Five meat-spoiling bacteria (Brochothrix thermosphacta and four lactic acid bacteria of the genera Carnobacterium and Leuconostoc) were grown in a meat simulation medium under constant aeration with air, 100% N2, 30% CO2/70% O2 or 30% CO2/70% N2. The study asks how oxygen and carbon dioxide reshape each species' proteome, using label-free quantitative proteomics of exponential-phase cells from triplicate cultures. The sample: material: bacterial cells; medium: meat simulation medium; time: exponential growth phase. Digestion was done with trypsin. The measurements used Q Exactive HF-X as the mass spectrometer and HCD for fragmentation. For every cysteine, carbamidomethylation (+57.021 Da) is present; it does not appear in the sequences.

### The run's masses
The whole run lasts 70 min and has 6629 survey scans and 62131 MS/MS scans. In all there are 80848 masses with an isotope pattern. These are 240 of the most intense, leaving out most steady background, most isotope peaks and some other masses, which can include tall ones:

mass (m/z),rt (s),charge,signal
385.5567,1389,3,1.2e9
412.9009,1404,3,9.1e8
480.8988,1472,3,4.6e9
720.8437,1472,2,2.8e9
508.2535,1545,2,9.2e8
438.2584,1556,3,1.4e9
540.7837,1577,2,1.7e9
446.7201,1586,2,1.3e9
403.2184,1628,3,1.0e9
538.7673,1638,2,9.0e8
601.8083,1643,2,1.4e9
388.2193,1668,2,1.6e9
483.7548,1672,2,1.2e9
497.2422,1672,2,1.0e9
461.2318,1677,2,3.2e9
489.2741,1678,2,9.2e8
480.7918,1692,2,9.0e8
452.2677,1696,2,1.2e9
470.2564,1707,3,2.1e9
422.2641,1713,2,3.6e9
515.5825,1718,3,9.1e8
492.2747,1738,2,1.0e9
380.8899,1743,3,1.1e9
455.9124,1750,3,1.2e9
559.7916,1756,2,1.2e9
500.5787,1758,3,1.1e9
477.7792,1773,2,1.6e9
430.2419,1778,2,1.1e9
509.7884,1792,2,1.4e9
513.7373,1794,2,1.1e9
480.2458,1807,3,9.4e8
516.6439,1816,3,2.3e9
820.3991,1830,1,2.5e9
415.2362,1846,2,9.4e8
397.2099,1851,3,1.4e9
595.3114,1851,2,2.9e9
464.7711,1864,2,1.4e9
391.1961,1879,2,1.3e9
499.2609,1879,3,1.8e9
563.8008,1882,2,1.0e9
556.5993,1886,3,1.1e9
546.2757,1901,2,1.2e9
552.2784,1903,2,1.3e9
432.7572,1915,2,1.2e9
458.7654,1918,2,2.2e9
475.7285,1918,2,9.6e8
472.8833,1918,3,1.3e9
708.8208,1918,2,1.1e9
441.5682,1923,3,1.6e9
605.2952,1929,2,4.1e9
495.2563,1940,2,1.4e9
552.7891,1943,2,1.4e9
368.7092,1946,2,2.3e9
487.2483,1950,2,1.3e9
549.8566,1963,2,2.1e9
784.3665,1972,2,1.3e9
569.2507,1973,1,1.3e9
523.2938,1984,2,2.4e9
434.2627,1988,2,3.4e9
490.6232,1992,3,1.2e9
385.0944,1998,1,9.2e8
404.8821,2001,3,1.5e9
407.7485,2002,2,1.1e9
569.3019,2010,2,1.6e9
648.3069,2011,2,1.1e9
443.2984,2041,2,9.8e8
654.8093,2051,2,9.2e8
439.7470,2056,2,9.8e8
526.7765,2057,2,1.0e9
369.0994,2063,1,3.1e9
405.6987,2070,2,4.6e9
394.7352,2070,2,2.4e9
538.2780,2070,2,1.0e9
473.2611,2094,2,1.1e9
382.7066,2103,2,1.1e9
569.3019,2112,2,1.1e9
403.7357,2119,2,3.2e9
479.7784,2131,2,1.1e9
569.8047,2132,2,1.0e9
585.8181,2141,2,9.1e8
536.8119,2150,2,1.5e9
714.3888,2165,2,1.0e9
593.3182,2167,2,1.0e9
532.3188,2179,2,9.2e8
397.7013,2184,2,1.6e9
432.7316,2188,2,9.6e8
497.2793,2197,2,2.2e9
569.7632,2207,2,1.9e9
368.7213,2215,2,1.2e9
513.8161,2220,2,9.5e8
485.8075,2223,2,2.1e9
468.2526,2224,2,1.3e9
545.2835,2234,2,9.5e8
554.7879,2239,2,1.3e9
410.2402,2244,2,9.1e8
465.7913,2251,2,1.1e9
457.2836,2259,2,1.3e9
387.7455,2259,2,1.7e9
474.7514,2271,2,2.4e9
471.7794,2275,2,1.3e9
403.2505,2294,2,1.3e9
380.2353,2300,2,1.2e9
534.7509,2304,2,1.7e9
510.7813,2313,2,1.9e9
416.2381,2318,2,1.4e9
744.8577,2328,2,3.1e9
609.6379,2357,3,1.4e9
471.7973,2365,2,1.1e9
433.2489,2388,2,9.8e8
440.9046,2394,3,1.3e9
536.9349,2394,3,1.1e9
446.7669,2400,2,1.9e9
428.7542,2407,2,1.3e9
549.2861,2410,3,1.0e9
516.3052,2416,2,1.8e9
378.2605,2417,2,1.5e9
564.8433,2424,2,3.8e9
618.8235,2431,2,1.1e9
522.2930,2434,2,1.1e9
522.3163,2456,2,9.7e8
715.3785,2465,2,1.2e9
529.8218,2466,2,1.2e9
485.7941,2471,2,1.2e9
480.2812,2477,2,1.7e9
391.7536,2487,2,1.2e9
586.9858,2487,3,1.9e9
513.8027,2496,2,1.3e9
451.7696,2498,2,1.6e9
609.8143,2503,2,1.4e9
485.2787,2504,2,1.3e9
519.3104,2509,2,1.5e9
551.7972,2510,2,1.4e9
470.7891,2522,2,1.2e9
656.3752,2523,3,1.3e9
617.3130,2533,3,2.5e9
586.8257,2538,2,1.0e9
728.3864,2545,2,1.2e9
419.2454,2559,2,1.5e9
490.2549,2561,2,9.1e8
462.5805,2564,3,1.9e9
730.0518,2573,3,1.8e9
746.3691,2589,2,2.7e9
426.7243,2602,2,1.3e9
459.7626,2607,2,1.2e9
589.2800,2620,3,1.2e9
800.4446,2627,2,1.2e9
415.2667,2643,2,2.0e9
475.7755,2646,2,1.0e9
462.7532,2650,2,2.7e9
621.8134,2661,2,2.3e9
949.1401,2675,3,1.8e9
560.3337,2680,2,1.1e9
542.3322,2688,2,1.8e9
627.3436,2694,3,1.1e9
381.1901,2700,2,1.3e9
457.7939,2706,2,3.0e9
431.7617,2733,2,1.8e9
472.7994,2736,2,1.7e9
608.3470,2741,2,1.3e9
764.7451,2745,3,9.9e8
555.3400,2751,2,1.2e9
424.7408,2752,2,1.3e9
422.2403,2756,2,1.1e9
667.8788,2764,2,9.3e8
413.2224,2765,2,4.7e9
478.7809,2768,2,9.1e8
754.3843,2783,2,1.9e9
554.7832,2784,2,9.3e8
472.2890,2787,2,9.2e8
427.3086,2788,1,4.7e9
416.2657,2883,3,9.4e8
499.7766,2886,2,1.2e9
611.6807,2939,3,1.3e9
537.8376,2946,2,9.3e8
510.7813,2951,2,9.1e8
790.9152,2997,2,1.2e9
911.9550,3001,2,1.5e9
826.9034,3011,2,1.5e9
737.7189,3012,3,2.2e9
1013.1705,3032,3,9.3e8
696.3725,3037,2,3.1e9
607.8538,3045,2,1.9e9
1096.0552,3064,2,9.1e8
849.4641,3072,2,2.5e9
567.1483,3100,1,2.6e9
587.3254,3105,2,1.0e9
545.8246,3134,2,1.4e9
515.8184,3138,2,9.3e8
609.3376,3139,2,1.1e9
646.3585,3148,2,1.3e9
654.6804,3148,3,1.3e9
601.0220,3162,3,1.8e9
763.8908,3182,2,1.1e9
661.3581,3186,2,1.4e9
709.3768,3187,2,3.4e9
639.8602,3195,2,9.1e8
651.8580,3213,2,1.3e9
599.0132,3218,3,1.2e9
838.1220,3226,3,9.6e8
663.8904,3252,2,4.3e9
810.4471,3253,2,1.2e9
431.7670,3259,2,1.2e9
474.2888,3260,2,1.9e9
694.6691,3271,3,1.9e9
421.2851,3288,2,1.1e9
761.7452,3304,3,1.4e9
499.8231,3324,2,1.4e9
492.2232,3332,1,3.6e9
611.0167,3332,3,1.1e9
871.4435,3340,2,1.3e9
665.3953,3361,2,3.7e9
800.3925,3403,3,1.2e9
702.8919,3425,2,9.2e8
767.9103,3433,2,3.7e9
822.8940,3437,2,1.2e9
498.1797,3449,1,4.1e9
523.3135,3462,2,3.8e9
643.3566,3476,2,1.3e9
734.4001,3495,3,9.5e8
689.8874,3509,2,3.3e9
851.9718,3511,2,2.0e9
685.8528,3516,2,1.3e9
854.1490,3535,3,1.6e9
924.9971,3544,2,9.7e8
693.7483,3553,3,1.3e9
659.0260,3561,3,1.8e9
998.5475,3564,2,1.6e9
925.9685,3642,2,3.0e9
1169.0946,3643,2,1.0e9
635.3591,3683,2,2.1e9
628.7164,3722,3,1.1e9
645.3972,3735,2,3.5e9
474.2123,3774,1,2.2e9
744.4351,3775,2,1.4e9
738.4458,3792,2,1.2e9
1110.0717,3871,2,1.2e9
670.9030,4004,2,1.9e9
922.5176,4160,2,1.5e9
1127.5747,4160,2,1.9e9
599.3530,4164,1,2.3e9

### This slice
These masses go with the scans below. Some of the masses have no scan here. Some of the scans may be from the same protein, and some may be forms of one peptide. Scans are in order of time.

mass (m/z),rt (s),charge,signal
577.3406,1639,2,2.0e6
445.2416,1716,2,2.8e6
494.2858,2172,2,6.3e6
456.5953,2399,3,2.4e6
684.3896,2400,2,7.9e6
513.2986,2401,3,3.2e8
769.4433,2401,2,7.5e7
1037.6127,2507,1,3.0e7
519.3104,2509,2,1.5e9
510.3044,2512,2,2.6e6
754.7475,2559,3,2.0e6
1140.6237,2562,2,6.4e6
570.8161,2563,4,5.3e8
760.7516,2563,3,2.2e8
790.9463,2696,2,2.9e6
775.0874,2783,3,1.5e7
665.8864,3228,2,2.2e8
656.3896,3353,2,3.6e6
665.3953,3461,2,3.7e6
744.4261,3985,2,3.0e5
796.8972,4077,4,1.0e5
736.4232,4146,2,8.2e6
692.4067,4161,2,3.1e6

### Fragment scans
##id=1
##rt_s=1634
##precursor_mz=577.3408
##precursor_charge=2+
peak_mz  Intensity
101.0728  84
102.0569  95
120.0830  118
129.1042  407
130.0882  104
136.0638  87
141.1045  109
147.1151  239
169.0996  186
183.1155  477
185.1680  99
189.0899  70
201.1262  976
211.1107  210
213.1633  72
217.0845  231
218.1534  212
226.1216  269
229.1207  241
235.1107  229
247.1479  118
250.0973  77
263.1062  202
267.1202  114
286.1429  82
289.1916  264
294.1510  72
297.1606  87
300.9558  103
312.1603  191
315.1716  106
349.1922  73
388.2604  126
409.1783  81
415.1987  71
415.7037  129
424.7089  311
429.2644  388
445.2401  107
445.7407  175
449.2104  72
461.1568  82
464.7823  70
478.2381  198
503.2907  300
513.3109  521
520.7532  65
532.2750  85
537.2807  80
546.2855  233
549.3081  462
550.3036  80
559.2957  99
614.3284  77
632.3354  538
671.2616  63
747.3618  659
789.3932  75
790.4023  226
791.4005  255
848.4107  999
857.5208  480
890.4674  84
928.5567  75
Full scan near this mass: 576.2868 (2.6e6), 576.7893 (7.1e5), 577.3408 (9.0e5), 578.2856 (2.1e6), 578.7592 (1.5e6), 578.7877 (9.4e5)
Best match: GAPAPIKEGVSK (likely, 65%) / none of these (long shot, 35%)
Source protein: Large ribosomal subunit protein bL12 (rplL, A0AAW9K7U4), if the peptide is right
Ions assigned: 513.3109 [y10^2+]; 857.5208 [y8]; 129.1042 [y1-H2O]; 429.2644 [y8^2+]; 226.1216 [b3]; 147.1151 [y1]; 130.0882 [y1-NH3]; 102.0569 [imm E]; 297.1606 [b4]; 101.0728 [a2]; 928.5567 [y9]; 464.7823 [y9^2+]

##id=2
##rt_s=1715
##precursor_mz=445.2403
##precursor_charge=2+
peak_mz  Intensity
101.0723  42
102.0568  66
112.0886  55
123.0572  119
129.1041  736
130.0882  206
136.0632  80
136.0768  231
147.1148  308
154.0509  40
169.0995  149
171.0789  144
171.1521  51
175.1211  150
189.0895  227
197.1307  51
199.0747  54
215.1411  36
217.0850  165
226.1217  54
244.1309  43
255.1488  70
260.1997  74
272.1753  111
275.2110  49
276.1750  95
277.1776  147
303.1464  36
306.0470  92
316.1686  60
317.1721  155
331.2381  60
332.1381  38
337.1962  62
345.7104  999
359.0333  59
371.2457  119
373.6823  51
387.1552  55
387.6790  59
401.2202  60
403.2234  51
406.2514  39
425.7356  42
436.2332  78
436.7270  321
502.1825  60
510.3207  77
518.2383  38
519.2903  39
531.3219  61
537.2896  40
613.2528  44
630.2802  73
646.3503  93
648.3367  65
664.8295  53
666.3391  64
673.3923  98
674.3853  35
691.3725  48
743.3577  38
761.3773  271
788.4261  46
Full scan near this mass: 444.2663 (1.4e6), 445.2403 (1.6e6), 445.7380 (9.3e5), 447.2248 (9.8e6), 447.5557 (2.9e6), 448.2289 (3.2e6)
Best match: KDDAEALK (near certain, 99%)
Source protein: Large ribosomal subunit protein bL12 (rplL, A0AAW9K7U4)
Ions assigned: 129.1041 [y1-H2O]; 436.7270 [prec-NH3^2+]; 147.1148 [y1]; 761.3773 [y7]; 130.0882 [y1-NH3]; 646.3503 [y6]; 436.2332 [prec-H2O^2+]; 260.1997 [y2]; 630.2802 [b6]; 102.0568 [imm E]; 531.3219 [y5]; 331.2381 [y3]; 387.1552 [internal DAEA]; 226.1217 [b2-H2O]; 613.2528 [b6-NH3]; 244.1309 [b2]

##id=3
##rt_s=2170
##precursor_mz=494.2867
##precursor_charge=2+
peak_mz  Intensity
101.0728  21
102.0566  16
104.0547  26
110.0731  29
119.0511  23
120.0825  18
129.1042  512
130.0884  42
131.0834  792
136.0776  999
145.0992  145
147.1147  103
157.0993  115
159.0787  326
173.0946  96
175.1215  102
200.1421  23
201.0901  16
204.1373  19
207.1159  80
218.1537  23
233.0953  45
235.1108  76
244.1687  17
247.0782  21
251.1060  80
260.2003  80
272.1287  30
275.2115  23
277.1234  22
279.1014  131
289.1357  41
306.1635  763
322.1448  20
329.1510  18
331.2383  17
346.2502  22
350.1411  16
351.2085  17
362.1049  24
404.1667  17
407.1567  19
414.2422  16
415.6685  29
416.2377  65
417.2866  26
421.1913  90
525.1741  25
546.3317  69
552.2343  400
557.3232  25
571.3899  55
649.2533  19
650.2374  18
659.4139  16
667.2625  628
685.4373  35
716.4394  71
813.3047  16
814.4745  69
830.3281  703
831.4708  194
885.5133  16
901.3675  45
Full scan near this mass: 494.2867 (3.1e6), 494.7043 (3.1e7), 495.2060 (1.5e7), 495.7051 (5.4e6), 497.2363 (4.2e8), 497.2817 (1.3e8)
Best match: TAENPTLLK via the M+1 peak (very likely, 90%)
Source protein: Alkaline phosphatase family protein (RAK27_01535, A0AAW9JXA8)
Ions assigned: 129.1042 [y1-H2O]; 145.0992 [a2]; 147.1147 [y1]; 173.0946 [b2]; 260.2003 [y2]; 814.4745 [y7]; 571.3899 [y5]; 130.0884 [y1-NH3]; 685.4373 [y6]; 885.5133 [y8]; 102.0566 [imm E]

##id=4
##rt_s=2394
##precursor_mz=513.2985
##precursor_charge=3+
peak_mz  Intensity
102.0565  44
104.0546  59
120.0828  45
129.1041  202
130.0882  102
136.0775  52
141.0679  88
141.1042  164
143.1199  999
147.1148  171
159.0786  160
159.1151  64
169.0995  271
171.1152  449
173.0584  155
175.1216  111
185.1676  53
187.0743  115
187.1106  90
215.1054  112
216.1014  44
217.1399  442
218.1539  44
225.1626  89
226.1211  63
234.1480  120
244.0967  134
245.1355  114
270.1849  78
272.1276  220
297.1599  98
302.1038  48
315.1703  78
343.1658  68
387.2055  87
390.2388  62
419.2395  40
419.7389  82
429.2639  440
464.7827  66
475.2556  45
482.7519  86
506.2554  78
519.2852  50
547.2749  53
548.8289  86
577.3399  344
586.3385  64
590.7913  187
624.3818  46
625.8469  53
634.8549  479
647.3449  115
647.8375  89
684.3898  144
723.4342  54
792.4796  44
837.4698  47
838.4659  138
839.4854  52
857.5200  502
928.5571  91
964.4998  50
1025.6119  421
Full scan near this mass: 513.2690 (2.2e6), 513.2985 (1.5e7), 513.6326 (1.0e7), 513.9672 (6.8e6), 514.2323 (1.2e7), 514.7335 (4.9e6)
Best match: GLVDGAPAPIKEGVSK (near certain, 99%)
Source protein: Large ribosomal subunit protein bL12 (rplL, A0AAW9K7U4)
Ions assigned: 143.1199 [a2]; 857.5200 [y8]; 634.8549 [y13^2+]; 171.1152 [b2]; 429.2639 [y8^2+]; 1025.6119 [y10]; 577.3399 [y12^2+]; 169.0995 [internal AP]; 272.1276 [internal VDG]; 129.1041 [y1-H2O]; 147.1148 [y1]; 141.1042 [internal AP-CO]; 159.0786 [internal EG-CO]; 173.0584 [internal DG]; 684.3898 [y14^2+]; 244.0967 [internal DGA]; 234.1480 [y2]; 187.0743 [internal EG]; 215.1054 [internal VD]; 130.0882 [y1-NH3]; 297.1599 [internal GAPA]; 928.5571 [y9]; 187.1106 [y4-NH3^2+]; 548.8289 [y11^2+]; 270.1849 [b3]; 315.1703 [internal KEG]; 343.1658 [internal VDGA]; 464.7827 [y9^2+]; 226.1211 [internal GAP]; 390.2388 [y4]; 625.8469 [y13-H2O^2+]; 519.2852 [y5]; 624.3818 [internal PIKEGV]; 102.0565 [imm E]

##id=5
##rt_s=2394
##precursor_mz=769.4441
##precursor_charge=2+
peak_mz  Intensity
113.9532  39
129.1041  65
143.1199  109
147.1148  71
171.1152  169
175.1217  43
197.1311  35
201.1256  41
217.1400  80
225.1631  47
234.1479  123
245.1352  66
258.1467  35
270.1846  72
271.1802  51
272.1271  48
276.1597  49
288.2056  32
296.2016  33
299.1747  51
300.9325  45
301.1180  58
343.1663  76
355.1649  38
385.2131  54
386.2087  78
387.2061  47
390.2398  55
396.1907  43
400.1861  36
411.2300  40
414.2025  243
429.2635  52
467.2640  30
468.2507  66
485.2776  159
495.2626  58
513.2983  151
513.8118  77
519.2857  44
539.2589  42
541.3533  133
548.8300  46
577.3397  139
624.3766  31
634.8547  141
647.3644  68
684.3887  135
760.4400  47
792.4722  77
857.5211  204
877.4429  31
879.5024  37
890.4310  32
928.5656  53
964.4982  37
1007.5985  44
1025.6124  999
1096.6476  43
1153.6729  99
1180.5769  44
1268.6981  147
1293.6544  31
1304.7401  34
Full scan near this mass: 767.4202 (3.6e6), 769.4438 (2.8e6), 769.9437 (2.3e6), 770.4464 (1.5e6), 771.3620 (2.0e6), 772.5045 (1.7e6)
Same neutral mass as scan 4, at another charge and at about the same time. Shared peaks include scan 4's y8, y8^2+, y9, y10, y11^2+, y12^2+, y13^2+ and y14^2+.
Best match: GLVDGAPAPIKEGVSK (near certain, 99%)
Source protein: Large ribosomal subunit protein bL12 (rplL, A0AAW9K7U4)
Ions assigned: 1025.6124 [y10]; 857.5211 [y8]; 171.1152 [b2]; 1268.6981 [y13]; 634.8547 [y13^2+]; 577.3397 [y12^2+]; 684.3887 [y14^2+]; 234.1479 [y2]; 143.1199 [a2]; 1153.6729 [y12]; 343.1663 [internal VDGA]; 270.1846 [b3]; 147.1148 [y1]; 129.1041 [y1-H2O]; 495.2626 [b6-H2O]; 390.2398 [y4]; 385.2131 [b4]; 928.5656 [y9]; 429.2635 [y8^2+]; 272.1271 [internal VDG]; 760.4400 [prec-H2O^2+]; 548.8300 [y11^2+]; 519.2857 [y5]; 1007.5985 [y10-H2O]; 1096.6476 [y11]; 258.1467 [internal KE]; 1304.7401 [b14]; 624.3766 [internal PIKEGV]

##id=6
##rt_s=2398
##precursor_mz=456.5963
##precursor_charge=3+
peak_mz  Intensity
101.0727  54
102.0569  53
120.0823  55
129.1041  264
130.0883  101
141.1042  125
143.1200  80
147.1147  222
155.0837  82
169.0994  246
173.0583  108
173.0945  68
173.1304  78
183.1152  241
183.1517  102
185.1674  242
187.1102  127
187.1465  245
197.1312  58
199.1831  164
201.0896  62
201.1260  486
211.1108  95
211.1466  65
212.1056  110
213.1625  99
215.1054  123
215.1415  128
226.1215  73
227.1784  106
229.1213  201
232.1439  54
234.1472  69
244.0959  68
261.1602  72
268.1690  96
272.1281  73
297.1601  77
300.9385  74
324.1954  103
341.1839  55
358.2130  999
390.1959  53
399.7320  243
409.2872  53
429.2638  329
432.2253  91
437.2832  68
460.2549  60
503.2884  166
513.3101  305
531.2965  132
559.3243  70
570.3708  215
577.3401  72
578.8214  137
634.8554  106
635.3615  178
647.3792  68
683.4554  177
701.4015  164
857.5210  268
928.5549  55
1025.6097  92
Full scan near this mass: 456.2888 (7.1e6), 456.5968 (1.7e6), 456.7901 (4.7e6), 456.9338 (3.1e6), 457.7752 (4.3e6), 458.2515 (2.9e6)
Against scan 5, this peptide measures about 170.11 Da lighter. The two peak together, so the shorter may have broken off the longer in the ion source. Recurring here: that scan's y1, y2, y8, y8^2+, y9, y10, y12^2+ and y13^2+. Shifted by that mass: scan 5's b4 to 215.1054 (b2 here).
Best match: VDGAPAPIKEGVSK (near certain, 99%)
Source protein: Large ribosomal subunit protein bL12 (rplL, A0AAW9K7U4)
Ions assigned: 429.2638 [y8^2+]; 513.3101 [y10^2+]; 857.5210 [y8]; 129.1041 [y1-H2O]; 147.1147 [y1]; 187.1102 [a2]; 215.1054 [b2]; 634.8554 [y13^2+]; 324.1954 [y6^2+]; 130.0883 [y1-NH3]; 1025.6097 [y10]; 297.1601 [internal GAPA]; 272.1281 [b3]; 226.1215 [internal GAP]; 577.3401 [y12^2+]; 234.1472 [y2]; 647.3792 [y6]; 244.0959 [internal DGA]; 928.5549 [y9]; 102.0569 [imm E]

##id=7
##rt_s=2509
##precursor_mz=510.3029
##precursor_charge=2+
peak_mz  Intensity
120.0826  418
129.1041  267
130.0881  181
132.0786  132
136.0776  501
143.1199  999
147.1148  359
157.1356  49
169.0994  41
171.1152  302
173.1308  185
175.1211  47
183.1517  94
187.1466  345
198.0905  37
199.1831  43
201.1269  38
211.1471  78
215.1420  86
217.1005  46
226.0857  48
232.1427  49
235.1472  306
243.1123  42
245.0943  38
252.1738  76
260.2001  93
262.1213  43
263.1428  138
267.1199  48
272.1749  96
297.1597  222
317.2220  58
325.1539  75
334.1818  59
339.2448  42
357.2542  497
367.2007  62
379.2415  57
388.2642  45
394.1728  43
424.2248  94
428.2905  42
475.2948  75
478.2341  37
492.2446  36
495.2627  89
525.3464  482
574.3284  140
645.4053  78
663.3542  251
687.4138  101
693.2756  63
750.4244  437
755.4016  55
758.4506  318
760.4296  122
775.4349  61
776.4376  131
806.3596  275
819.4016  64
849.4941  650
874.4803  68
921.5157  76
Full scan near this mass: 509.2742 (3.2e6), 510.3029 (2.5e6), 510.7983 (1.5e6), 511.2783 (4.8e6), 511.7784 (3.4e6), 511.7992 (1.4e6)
Compared with scan 5, this peptide measures about 518.28 Da lighter. Recurring here: scan 5's b2 and y1. Moved by the same mass: that scan's y13 to 750.4244 (y8 here).
Best match: GLVD(-h2o)GAPAPIK (very likely, 90%)
Source protein: Large ribosomal subunit protein bL12 (rplL, A0AAW9K7U4)
Ions assigned: 143.1199 [a2]; 849.4941 [y9]; 357.2542 [y3]; 525.3464 [y5]; 750.4244 [y8]; 147.1148 [y1]; 171.1152 [b2]; 129.1041 [y1-H2O]; 663.3542 [b8]; 297.1597 [internal GAPA]; 130.0881 [y1-NH3]; 183.1517 [internal PI-CO]; 424.2248 [b5]; 260.2001 [y2]; 495.2627 [b6]; 211.1471 [internal PI]; 252.1738 [b3-H2O]; 325.1539 [internal VD(-h2o)GA]; 367.2007 [b4]; 379.2415 [internal PAPI]; 226.0857 [internal D(-h2o)GA]; 428.2905 [y4]; 339.2448 [y3-H2O]; 169.0994 [internal AP]

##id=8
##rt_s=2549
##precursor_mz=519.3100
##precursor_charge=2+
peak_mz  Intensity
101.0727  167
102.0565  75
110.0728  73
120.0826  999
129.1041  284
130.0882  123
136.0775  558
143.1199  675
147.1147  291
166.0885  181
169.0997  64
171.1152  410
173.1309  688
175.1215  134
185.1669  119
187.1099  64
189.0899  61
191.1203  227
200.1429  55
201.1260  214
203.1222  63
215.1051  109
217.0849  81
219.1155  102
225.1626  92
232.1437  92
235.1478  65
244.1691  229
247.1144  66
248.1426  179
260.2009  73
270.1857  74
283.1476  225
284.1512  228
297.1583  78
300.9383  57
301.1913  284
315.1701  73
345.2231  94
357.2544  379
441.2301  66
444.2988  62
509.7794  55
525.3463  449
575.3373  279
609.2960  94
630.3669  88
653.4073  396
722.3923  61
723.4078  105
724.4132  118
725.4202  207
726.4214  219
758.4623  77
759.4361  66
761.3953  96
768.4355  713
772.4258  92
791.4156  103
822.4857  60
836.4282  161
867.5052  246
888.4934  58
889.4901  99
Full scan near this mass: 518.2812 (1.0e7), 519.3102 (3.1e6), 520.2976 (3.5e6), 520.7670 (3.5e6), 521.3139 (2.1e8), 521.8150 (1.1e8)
Compared with scan 7, this peptide measures about 18.01 Da heavier. Shared peaks include that scan's b2, y1, y2, y3 and y5. Moved by the same mass: scan 7's y8 to 768.4355, y9 to 867.5052.
Best match: GLVDGAPAPIK (near certain, 99%)
Source protein: Large ribosomal subunit protein bL12 (rplL, A0AAW9K7U4)
Ions assigned: 768.4355 [y8]; 143.1199 [a2]; 525.3463 [y5]; 171.1152 [b2]; 653.4073 [y7]; 357.2544 [y3]; 147.1147 [y1]; 129.1041 [y1-H2O]; 867.5052 [y9]; 130.0882 [y1-NH3]; 297.1583 [internal GAPA]; 270.1857 [b3]; 260.2009 [y2]

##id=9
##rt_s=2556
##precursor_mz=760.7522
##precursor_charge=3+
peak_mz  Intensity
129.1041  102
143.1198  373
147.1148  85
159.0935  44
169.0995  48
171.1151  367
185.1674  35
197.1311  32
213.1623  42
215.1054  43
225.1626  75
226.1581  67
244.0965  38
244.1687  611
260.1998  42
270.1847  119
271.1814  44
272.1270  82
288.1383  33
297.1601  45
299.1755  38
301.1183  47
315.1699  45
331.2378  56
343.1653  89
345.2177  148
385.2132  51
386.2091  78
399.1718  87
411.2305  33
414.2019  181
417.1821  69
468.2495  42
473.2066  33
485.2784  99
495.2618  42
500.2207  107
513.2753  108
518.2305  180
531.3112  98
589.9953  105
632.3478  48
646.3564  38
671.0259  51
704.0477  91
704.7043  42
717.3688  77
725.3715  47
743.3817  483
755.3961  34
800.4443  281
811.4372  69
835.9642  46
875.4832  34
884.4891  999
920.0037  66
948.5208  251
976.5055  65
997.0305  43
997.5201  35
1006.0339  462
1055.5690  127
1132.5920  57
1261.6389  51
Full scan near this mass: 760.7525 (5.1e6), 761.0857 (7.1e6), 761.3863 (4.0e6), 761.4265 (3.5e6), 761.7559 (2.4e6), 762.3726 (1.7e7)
Against scan 4, the neutral mass is about 742.36 Da heavier. The peaks in common include that scan's b2, b3 and y1. Moved by the same mass, divided by the ion's charge: that scan's y2 to 976.5055 (y9 here), y4 to 1132.5920 (y11 here), y5 to 1261.6389 (y12 here), y8^2+ to 800.4443 (y15^2+ here), y9^2+ to 835.9642 (y16^2+ here).
Best match: GLVDGAPAPIKEGVSKDDAEALK (near certain, 99%)
Source protein: Large ribosomal subunit protein bL12 (rplL, A0AAW9K7U4)
Ions assigned: 884.4891 [y17^2+]; 1006.0339 [y20^2+]; 143.1198 [a2]; 171.1151 [b2]; 800.4443 [y15^2+]; 948.5208 [y19^2+]; 1055.5690 [y21^2+]; 270.1847 [b3]; 513.2753 [b6]; 129.1041 [y1-H2O]; 485.2784 [a6]; 704.0477 [y21^3+]; 343.1653 [internal VDGA]; 147.1148 [y1]; 272.1270 [internal VDG]; 920.0037 [y18^2+]; 976.5055 [y9]; 1132.5920 [y11]; 331.2378 [y3]; 1261.6389 [y12]; 671.0259 [y20^3+]; 385.2132 [b4]; 169.0995 [internal AP]; 835.9642 [y16^2+]; 297.1601 [internal GAPA]; 315.1699 [internal KEG]; 215.1054 [internal VD]; 997.0305 [y20-H2O^2+]; 260.1998 [y2]; 213.1623 [internal LV]; 495.2618 [b6-H2O]; 244.0965 [internal DGA]; 997.5201 [y20-NH3^2+]; 185.1674 [internal LV-CO]; 875.4832 [y17-H2O^2+]

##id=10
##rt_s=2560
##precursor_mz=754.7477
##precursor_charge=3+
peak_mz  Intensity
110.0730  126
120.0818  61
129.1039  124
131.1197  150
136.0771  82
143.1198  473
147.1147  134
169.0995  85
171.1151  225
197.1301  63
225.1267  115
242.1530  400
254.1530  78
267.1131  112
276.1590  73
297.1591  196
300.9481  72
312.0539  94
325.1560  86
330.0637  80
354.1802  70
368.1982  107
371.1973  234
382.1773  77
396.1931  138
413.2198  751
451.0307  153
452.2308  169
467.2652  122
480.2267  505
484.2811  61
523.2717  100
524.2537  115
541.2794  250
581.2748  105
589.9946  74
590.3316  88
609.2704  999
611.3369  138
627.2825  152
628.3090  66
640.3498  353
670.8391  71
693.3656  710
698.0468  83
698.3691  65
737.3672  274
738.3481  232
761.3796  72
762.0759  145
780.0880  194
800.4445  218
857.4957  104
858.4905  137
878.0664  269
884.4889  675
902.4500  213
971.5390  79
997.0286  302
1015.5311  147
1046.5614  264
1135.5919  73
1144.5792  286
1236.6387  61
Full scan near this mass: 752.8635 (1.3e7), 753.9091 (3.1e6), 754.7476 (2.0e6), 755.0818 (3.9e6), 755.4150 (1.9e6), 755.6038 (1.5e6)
Best match: GLVD(-h2o)GAPAPIKEGVSKDDAEALK (toss-up, 40%) / none of these (toss-up, 60%)
Source protein: Large ribosomal subunit protein bL12 (rplL, A0AAW9K7U4), if the peptide is right
Ions assigned: 884.4889 [y17^2+]; 143.1198 [a2]; 997.0286 [y20^2+]; 1046.5614 [y21^2+]; 171.1151 [b2]; 800.4445 [y15^2+]; 147.1147 [y1]; 129.1039 [y1-H2O]; 698.0468 [y21^3+]; 761.3796 [y7]

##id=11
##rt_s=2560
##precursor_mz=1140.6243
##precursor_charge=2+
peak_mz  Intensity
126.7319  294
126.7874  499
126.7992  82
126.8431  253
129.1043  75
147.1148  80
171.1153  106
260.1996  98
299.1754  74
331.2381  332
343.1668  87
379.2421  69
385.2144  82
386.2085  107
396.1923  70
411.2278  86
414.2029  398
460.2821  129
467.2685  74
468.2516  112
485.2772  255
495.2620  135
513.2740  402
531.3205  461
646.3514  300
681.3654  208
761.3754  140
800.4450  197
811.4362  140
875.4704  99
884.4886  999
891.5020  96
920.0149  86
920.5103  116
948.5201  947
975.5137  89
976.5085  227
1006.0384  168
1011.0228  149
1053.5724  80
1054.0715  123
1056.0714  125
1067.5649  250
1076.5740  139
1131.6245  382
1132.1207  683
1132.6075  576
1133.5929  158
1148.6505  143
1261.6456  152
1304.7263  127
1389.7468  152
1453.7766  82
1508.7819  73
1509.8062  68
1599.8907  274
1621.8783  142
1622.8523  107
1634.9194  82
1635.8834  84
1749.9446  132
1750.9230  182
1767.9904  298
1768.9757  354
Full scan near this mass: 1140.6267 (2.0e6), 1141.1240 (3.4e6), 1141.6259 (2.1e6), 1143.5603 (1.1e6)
Same neutral mass as scan 9, at another charge and at about the same time. Shared peaks include scan 9's y9, y11, y12, y15^2+, y17^2+, y18^2+, y19^2+ and y20^2+.
Best match: GLVDGAPAPIKEGVSKDDAEALK (near certain, 99%)
Source protein: Large ribosomal subunit protein bL12 (rplL, A0AAW9K7U4)
Ions assigned: 884.4886 [y17^2+]; 948.5201 [y19^2+]; 1132.1207 [prec-NH3^2+]; 1132.6075 [y11]; 531.3205 [y5]; 513.2740 [b6]; 1131.6245 [prec-H2O^2+]; 331.2381 [y3]; 646.3514 [y6]; 1767.9904 [y17]; 1599.8907 [y15]; 485.2772 [a6]; 1067.5649 [b22^2+]; 976.5085 [y9]; 681.3654 [b8]; 800.4450 [y15^2+]; 1750.9230 [y17-NH3]; 1006.0384 [y20^2+]; 1389.7468 [y13]; 1261.6456 [y12]; 1011.0228 [b21^2+]; 1148.6505 [b12]; 761.3754 [y7]; 495.2620 [b6-H2O]; 1749.9446 [y17-H2O]; 460.2821 [y4]; 1304.7263 [b14]; 920.5103 [y18^2+ M+1]; 171.1153 [b2]; 875.4704 [b18^2+]; 260.1996 [y2]; 891.5020 [b10]; 975.5137 [b20^2+]; 343.1668 [internal VDGA]; 920.0149 [y18^2+]; 385.2144 [b4]; 1634.9194 [b17]; 147.1148 [y1]; 129.1043 [y1-H2O]; 379.2421 [internal PAPI]

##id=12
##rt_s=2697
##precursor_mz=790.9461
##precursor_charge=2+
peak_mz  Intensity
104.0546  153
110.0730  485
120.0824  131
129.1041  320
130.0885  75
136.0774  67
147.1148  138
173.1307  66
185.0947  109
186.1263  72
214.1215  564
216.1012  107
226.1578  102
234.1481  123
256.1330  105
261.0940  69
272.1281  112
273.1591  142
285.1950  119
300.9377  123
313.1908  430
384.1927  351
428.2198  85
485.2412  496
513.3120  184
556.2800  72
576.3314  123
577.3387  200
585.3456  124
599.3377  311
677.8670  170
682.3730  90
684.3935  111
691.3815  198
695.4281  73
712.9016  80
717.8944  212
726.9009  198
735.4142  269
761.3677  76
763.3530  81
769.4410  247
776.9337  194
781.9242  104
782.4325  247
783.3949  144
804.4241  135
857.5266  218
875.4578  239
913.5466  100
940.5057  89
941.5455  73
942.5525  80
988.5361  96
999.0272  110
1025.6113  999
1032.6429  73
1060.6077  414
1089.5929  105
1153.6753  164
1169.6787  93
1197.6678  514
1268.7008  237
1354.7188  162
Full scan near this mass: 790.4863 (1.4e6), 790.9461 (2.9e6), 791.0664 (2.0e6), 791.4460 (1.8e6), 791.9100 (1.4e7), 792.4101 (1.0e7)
Best match: (carb)-GLVDGAPAPIKEGVSK (toss-up, 40%) / none of these (toss-up, 60%)
Source protein: Large ribosomal subunit protein bL12 (rplL, A0AAW9K7U4), if the peptide is right
Ions assigned: 1025.6113 [y10]; 214.1215 [b2]; 485.2412 [b5]; 313.1908 [b3]; 129.1041 [y1-H2O]; 782.4325 [prec-NH3^2+]; 1268.7008 [y13]; 857.5266 [y8]; 717.8944 [b15^2+]; 577.3387 [y12^2+]; 513.3120 [y10^2+]; 1153.6753 [y12]; 147.1148 [y1]; 234.1481 [y2]; 285.1950 [a3]; 272.1281 [internal VDG]; 684.3935 [y14^2+]; 428.2198 [b4]; 130.0885 [y1-NH3]; 556.2800 [b6]; 186.1263 [a2]

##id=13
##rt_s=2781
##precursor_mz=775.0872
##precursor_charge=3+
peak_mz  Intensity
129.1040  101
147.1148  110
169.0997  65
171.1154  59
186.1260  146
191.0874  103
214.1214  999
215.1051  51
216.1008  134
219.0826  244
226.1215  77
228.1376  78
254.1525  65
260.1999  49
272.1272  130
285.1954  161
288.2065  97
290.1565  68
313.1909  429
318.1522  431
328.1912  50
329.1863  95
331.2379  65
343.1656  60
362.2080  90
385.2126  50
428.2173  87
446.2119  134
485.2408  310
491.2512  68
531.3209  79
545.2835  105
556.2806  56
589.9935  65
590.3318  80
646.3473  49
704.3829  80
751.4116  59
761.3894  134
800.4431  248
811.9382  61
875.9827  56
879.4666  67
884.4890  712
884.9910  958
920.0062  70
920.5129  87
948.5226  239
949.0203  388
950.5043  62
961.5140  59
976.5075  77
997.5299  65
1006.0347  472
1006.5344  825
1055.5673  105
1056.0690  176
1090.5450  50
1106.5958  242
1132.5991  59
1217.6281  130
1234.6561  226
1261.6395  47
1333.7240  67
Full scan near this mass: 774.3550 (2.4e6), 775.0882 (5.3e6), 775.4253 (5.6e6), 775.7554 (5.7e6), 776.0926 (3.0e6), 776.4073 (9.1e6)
Relative to scan 9, this peptide measures about 43.01 Da heavier. Recurring here: that scan's y11, y12, y15^2+, y17^2+, y18^2+, y19^2+, y20^2+ and y21^2+. Shifted by that mass: scan 9's b2 to 214.1214, b3 to 313.1909, b4 to 428.2173, b6 to 556.2806.
Best match: (carb)-GLVDGAPAPIKEGVSKDDAEALK (very likely, 85%) / none of these (long shot, 15%)
Source protein: Large ribosomal subunit protein bL12 (rplL, A0AAW9K7U4)
Ions assigned: 214.1214 [b2]; 884.9910 [y17^2+ M+1]; 1006.5344 [y20^2+ M+1]; 884.4890 [y17^2+]; 1006.0347 [y20^2+]; 313.1909 [b3]; 949.0203 [y19^2+ M+1]; 485.2408 [b5]; 800.4431 [y15^2+]; 948.5226 [y19^2+]; 1056.0690 [y21^2+ M+1]; 285.1954 [a3]; 186.1260 [a2]; 272.1272 [internal VDG]; 147.1148 [y1]; 1055.5673 [y21^2+]; 129.1040 [y1-H2O]; 428.2173 [b4]; 920.5129 [y18^2+ M+1]; 531.3209 [y5]; 976.5075 [y9]; 226.1215 [internal GAP]; 920.0062 [y18^2+]; 331.2379 [y3]; 169.0997 [internal AP]; 343.1656 [internal VDGA]; 1132.5991 [y11]; 875.9827 [y17-NH3^2+]; 556.2806 [b6]; 215.1051 [internal VD]; 328.1912 [internal LVD]; 385.2126 [internal LVDG]; 646.3473 [y6]; 260.1999 [y2]; 1261.6395 [y12]

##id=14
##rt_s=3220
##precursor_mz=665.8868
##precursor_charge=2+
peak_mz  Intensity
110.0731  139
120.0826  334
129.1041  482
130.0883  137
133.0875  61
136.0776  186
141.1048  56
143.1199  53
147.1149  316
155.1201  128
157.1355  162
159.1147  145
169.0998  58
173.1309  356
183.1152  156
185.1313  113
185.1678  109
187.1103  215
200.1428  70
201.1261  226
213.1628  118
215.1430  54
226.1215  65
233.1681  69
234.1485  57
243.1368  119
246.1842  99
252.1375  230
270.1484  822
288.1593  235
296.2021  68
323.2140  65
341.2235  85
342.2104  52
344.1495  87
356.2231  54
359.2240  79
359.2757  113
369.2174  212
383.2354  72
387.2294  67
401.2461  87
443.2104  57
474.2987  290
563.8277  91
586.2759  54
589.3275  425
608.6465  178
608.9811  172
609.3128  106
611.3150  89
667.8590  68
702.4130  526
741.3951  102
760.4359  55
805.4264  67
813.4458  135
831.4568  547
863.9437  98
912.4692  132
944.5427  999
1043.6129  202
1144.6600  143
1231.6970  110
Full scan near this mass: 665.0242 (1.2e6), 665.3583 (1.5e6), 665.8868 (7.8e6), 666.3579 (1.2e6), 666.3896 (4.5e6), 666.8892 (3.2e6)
Best match: VSTVLELN(deam)DLVK (near certain, 99%)
Source protein: Large ribosomal subunit protein bL12 (rplL, A0AAW9K7U4)
Ions assigned: 944.5427 [y8]; 270.1484 [b3-H2O]; 831.4568 [y7]; 702.4130 [y6]; 129.1041 [y1-H2O]; 589.3275 [y5]; 173.1309 [internal TV-CO]; 147.1149 [y1]; 474.2987 [y4]; 288.1593 [b3]; 201.1261 [internal TV]; 187.1103 [b2]; 369.2174 [b4-H2O]; 1043.6129 [y9]; 183.1152 [internal TV-H2O]; 159.1147 [a2]; 1144.6600 [y10]; 130.0883 [y1-NH3]; 813.4458 [y7-H2O]; 243.1368 [internal LE]; 213.1628 [internal VL]; 1231.6970 [y11]; 185.1678 [internal VL-CO]; 246.1842 [y2]; 563.8277 [y10-H2O^2+]; 401.2461 [internal STVL]; 344.1495 [internal LN(deam)D]; 387.2294 [b4]; 169.0998 [b2-H2O]; 356.2231 [internal LEL]; 215.1430 [internal LE-CO]

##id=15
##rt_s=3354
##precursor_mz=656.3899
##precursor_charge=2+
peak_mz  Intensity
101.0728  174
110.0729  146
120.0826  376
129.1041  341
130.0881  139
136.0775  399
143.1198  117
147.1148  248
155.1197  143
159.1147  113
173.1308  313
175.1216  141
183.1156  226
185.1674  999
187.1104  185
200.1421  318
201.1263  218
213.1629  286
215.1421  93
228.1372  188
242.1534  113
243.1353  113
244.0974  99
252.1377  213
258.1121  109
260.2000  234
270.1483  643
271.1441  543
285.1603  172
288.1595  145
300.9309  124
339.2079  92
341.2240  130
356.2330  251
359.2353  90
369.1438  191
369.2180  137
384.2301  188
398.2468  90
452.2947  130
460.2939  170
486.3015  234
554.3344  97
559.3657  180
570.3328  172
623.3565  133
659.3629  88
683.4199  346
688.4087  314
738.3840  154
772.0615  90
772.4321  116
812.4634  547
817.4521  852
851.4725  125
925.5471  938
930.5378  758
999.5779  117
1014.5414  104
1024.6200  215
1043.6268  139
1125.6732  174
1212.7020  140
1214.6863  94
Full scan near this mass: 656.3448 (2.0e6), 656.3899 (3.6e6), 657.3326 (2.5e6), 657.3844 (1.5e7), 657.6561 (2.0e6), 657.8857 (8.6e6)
Relative to scan 14, this peptide measures about 18.99 Da lighter. The peaks in common include scan 14's b2, b3 and y1. Moved by the same mass: that scan's y5 to 570.3328, y6 to 683.4199, y7 to 812.4634, y8 to 925.5471, y9 to 1024.6200.
Best match: VSTVLELND(-h2o)LVK (very likely, 85%) / none of these (long shot, 15%)
Source protein: Large ribosomal subunit protein bL12 (rplL, A0AAW9K7U4)
Ions assigned: 925.5471 [y8]; 270.1483 [b3-H2O]; 812.4634 [y7]; 683.4199 [y6]; 129.1041 [y1-H2O]; 147.1148 [y1]; 1024.6200 [y9]; 187.1104 [b2]; 1125.6732 [y10]; 570.3328 [y5]; 288.1595 [b3]; 1212.7020 [y11]; 130.0881 [y1-NH3]; 369.2180 [b4-H2O]; 159.1147 [a2]; 554.3344 [y10-H2O^2+]

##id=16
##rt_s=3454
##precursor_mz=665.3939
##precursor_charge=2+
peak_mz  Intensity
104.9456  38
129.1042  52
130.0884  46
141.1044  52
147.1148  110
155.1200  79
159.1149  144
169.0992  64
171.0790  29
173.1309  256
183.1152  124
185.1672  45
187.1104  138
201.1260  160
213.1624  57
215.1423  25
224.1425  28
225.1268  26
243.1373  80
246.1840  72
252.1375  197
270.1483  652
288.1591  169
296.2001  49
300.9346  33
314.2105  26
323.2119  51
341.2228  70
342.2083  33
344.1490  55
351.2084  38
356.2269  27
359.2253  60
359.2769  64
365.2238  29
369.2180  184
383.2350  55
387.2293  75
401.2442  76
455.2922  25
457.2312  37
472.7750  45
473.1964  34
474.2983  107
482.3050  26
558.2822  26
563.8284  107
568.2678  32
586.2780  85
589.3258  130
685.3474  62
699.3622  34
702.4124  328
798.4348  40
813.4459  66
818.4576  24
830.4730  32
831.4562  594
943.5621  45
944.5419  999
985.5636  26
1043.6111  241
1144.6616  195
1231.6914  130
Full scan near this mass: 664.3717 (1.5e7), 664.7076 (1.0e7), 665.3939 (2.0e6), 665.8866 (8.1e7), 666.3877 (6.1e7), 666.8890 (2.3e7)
Relative to scan 14, this peptide measures about 0.99 Da lighter. Recurring here: scan 14's b2, b3, b4, y1, y2 and y4. Moved by the same mass: scan 14's y7 to 830.4730, y8 to 943.5621.
Best match: VSTVLELNDLVK (near certain, 99%)
Source protein: Large ribosomal subunit protein bL12 (rplL, A0AAW9K7U4)
Ions assigned: 270.1483 [b3-H2O]; 369.2180 [b4-H2O]; 288.1591 [b3]; 159.1149 [a2]; 187.1104 [b2]; 147.1148 [y1]; 563.8284 [y10-NH3^2+]; 474.2983 [y4]; 401.2442 [internal STVL]; 387.2293 [b4]; 246.1840 [y2]; 813.4459 [y7-NH3]; 169.0992 [b2-H2O]; 129.1042 [y1-H2O]; 296.2001 [internal TVL-H2O]; 130.0884 [y1-NH3]; 943.5621 [y8]; 342.2083 [y6-H2O^2+]; 830.4730 [y7]; 482.3050 [b5-H2O]; 314.2105 [internal TVL]; 455.2922 [internal VLEL]

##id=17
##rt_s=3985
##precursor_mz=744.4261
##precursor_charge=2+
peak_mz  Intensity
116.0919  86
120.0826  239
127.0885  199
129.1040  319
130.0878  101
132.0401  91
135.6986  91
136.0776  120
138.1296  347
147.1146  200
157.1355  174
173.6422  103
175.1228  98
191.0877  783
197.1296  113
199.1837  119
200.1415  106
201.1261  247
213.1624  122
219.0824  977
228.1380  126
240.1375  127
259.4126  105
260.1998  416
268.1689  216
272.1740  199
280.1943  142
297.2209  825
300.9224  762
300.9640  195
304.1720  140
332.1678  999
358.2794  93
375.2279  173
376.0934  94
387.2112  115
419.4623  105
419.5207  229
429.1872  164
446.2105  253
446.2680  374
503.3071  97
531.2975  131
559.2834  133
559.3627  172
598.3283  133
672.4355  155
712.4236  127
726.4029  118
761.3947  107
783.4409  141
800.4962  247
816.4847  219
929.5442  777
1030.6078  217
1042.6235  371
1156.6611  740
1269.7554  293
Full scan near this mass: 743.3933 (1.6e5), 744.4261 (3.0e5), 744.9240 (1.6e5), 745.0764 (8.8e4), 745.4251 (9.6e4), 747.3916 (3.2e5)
Best match: M(ox)ALNIEQIIADLK (very likely, 90%)
Source protein: Large ribosomal subunit protein bL12 (rplL, A0AAW9K7U4)
Ions assigned: 332.1678 [b3]; 219.0824 [b2]; 191.0877 [a2]; 929.5442 [y8]; 1156.6611 [y10]; 260.1998 [y2]; 446.2680 [y4]; 1042.6235 [y9]; 129.1040 [y1-H2O]; 1269.7554 [y11]; 446.2105 [b4]; 800.4962 [y7]; 268.1689 [b3-CH4SO]; 147.1146 [y1]; 375.2279 [y3]; 429.1872 [b4-NH3]; 672.4355 [y6]; 304.1720 [a3]; 712.4236 [prec-CH4SO^2+]; 228.1380 [internal LN]; 200.1415 [internal LN-CO]; 130.0878 [y1-NH3]

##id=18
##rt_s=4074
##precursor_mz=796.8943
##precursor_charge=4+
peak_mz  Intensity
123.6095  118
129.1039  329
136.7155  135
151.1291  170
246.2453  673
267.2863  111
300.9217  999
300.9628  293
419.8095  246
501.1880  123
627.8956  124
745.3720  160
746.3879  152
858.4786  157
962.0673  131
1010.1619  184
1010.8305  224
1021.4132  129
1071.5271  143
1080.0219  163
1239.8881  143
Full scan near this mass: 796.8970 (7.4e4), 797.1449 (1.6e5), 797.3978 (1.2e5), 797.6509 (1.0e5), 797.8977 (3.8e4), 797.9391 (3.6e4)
Best match: unassigned

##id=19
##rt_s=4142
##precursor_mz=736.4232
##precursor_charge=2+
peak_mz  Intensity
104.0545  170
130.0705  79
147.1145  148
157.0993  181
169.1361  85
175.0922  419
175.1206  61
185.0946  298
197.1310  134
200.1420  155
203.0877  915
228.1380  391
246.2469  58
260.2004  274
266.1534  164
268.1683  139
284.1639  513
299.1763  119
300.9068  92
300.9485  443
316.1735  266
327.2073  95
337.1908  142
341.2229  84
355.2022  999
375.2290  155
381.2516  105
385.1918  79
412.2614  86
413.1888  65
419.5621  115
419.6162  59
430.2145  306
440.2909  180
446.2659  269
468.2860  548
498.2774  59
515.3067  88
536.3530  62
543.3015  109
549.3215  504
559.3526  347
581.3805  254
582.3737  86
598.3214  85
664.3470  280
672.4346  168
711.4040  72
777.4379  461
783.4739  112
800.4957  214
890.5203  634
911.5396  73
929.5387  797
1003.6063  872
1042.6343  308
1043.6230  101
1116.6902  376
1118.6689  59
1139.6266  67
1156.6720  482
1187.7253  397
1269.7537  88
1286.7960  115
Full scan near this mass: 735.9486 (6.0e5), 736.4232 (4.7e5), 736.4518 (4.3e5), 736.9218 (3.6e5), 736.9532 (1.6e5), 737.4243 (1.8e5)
Relative to scan 17, the neutral mass is about 16.01 Da lighter. The peaks in common include scan 17's y3, y4, y6, y7, y8, y9, y10 and y11. Shifted by that mass: that scan's b4 to 430.2145.
Best match: MALNIEQIIADLK (near certain, 99%)
Source protein: Large ribosomal subunit protein bL12 (rplL, A0AAW9K7U4)
Ions assigned: 203.0877 [b2]; 929.5387 [y8]; 1156.6720 [y10]; 175.0922 [a2]; 559.3526 [y5]; 1042.6343 [y9]; 430.2145 [b4]; 260.2004 [y2]; 446.2659 [y4]; 316.1735 [b3]; 800.4957 [y7]; 104.0545 [imm M]; 672.4346 [y6]; 375.2290 [y3]; 147.1145 [y1]; 299.1763 [internal ALN]; 783.4739 [y7-NH3]; 543.3015 [b5]; 1269.7537 [y11]; 515.3067 [a5]; 412.2614 [internal ALNI]; 341.2229 [internal LNI]; 911.5396 [y8-H2O]; 413.1888 [b4-NH3]

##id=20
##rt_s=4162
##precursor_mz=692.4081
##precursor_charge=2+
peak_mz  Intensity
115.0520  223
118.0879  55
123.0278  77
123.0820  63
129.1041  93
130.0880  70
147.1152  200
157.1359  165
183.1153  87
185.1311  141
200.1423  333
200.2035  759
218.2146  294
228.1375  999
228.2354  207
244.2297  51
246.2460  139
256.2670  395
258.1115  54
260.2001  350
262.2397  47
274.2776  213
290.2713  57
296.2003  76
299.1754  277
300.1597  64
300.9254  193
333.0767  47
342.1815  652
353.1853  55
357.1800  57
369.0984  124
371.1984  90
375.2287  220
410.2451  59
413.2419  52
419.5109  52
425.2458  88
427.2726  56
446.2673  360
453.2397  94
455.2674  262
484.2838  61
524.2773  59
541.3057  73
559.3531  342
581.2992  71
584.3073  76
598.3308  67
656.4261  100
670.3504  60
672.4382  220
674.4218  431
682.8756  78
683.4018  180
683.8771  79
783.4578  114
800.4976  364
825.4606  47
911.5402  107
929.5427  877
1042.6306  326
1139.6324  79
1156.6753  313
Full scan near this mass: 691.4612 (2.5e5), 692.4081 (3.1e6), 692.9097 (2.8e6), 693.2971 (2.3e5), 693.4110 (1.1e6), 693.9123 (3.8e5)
Relative to scan 19, this peptide measures about 88.03 Da lighter. The peaks in common include that scan's y3, y4, y5, y6, y7, y8, y9 and y10. Moved by the same mass: that scan's b3 to 228.1375 (b2 here), b4 to 342.1815 (b3 here), b5 to 455.2674 (b4 here).
Best match: (carb)-ALNIEQIIADLK (very likely, 85%) / none of these (long shot, 15%)
Source protein: Large ribosomal subunit protein bL12 (rplL, A0AAW9K7U4)
Ions assigned: 228.1375 [b2]; 929.5427 [y8]; 342.1815 [b3]; 800.4976 [y7]; 446.2673 [y4]; 260.2001 [y2]; 559.3531 [y5]; 200.1423 [a2]; 1042.6306 [y9]; 1156.6753 [y10]; 455.2674 [b4]; 115.0520 [b1]; 375.2287 [y3]; 672.4382 [y6]; 147.1152 [y1]; 683.4018 [prec-H2O^2+]; 157.1359 [internal IA-CO]; 185.1311 [internal IA]; 911.5402 [y8-H2O]; 129.1041 [y1-H2O]; 371.1984 [internal IEQ]; 584.3073 [b5]; 130.0880 [y1-NH3]; 300.1597 [internal IAD]; 484.2838 [internal IEQI]; 357.1800 [internal NIE]; 427.2726 [a4]; 353.1853 [internal IEQ-H2O]; 258.1115 [internal EQ]; 413.2419 [internal IIAD]; 825.4606 [b7]

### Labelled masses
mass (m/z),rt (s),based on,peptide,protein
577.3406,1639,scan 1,GAPAPIKEGVSK (uncertain),"rplL, if the peptide is right"
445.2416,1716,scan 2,KDDAEALK,rplL
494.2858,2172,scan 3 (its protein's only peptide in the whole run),TAENPTLLK via the M+1 peak,Alkaline phosphatase family protein (A0AAW9JXA8) (rests on one peptide)
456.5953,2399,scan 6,VDGAPAPIKEGVSK,rplL
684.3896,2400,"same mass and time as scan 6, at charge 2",VDGAPAPIKEGVSK,rplL
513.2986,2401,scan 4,GLVDGAPAPIKEGVSK,rplL
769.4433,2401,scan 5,GLVDGAPAPIKEGVSK,rplL
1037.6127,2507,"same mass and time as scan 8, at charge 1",GLVDGAPAPIK,rplL
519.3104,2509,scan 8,GLVDGAPAPIK,rplL
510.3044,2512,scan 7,GLVD(-h2o)GAPAPIK,rplL
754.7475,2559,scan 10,GLVD(-h2o)GAPAPIKEGVSKDDAEALK (only a guess),"rplL, if the peptide is right"
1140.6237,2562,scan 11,GLVDGAPAPIKEGVSKDDAEALK,rplL
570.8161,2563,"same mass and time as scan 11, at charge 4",GLVDGAPAPIKEGVSKDDAEALK,rplL
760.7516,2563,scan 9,GLVDGAPAPIKEGVSKDDAEALK,rplL
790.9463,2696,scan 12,(carb)-GLVDGAPAPIKEGVSK (only a guess),"rplL, if the peptide is right"
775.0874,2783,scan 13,(carb)-GLVDGAPAPIKEGVSKDDAEALK,rplL
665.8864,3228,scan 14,VSTVLELN(deam)DLVK,rplL
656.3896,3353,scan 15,VSTVLELND(-h2o)LVK,rplL
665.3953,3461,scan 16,VSTVLELNDLVK,rplL
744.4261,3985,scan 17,M(ox)ALNIEQIIADLK,rplL
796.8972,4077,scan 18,unknown,-
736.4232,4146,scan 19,MALNIEQIIADLK,rplL
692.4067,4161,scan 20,(carb)-ALNIEQIIADLK,rplL

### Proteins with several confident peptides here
- Scans 2, 4, 5, 6, 7, 8, 9, 11, 13, 14, 15, 16, 17, 19 and 20: 8 peptides of Large ribosomal subunit protein bL12 (rplL, A0AAW9K7U4). These scans cover residues 1-25 and 86-108 of its 121 residues. Scans 1, 10 and 12 may belong here too.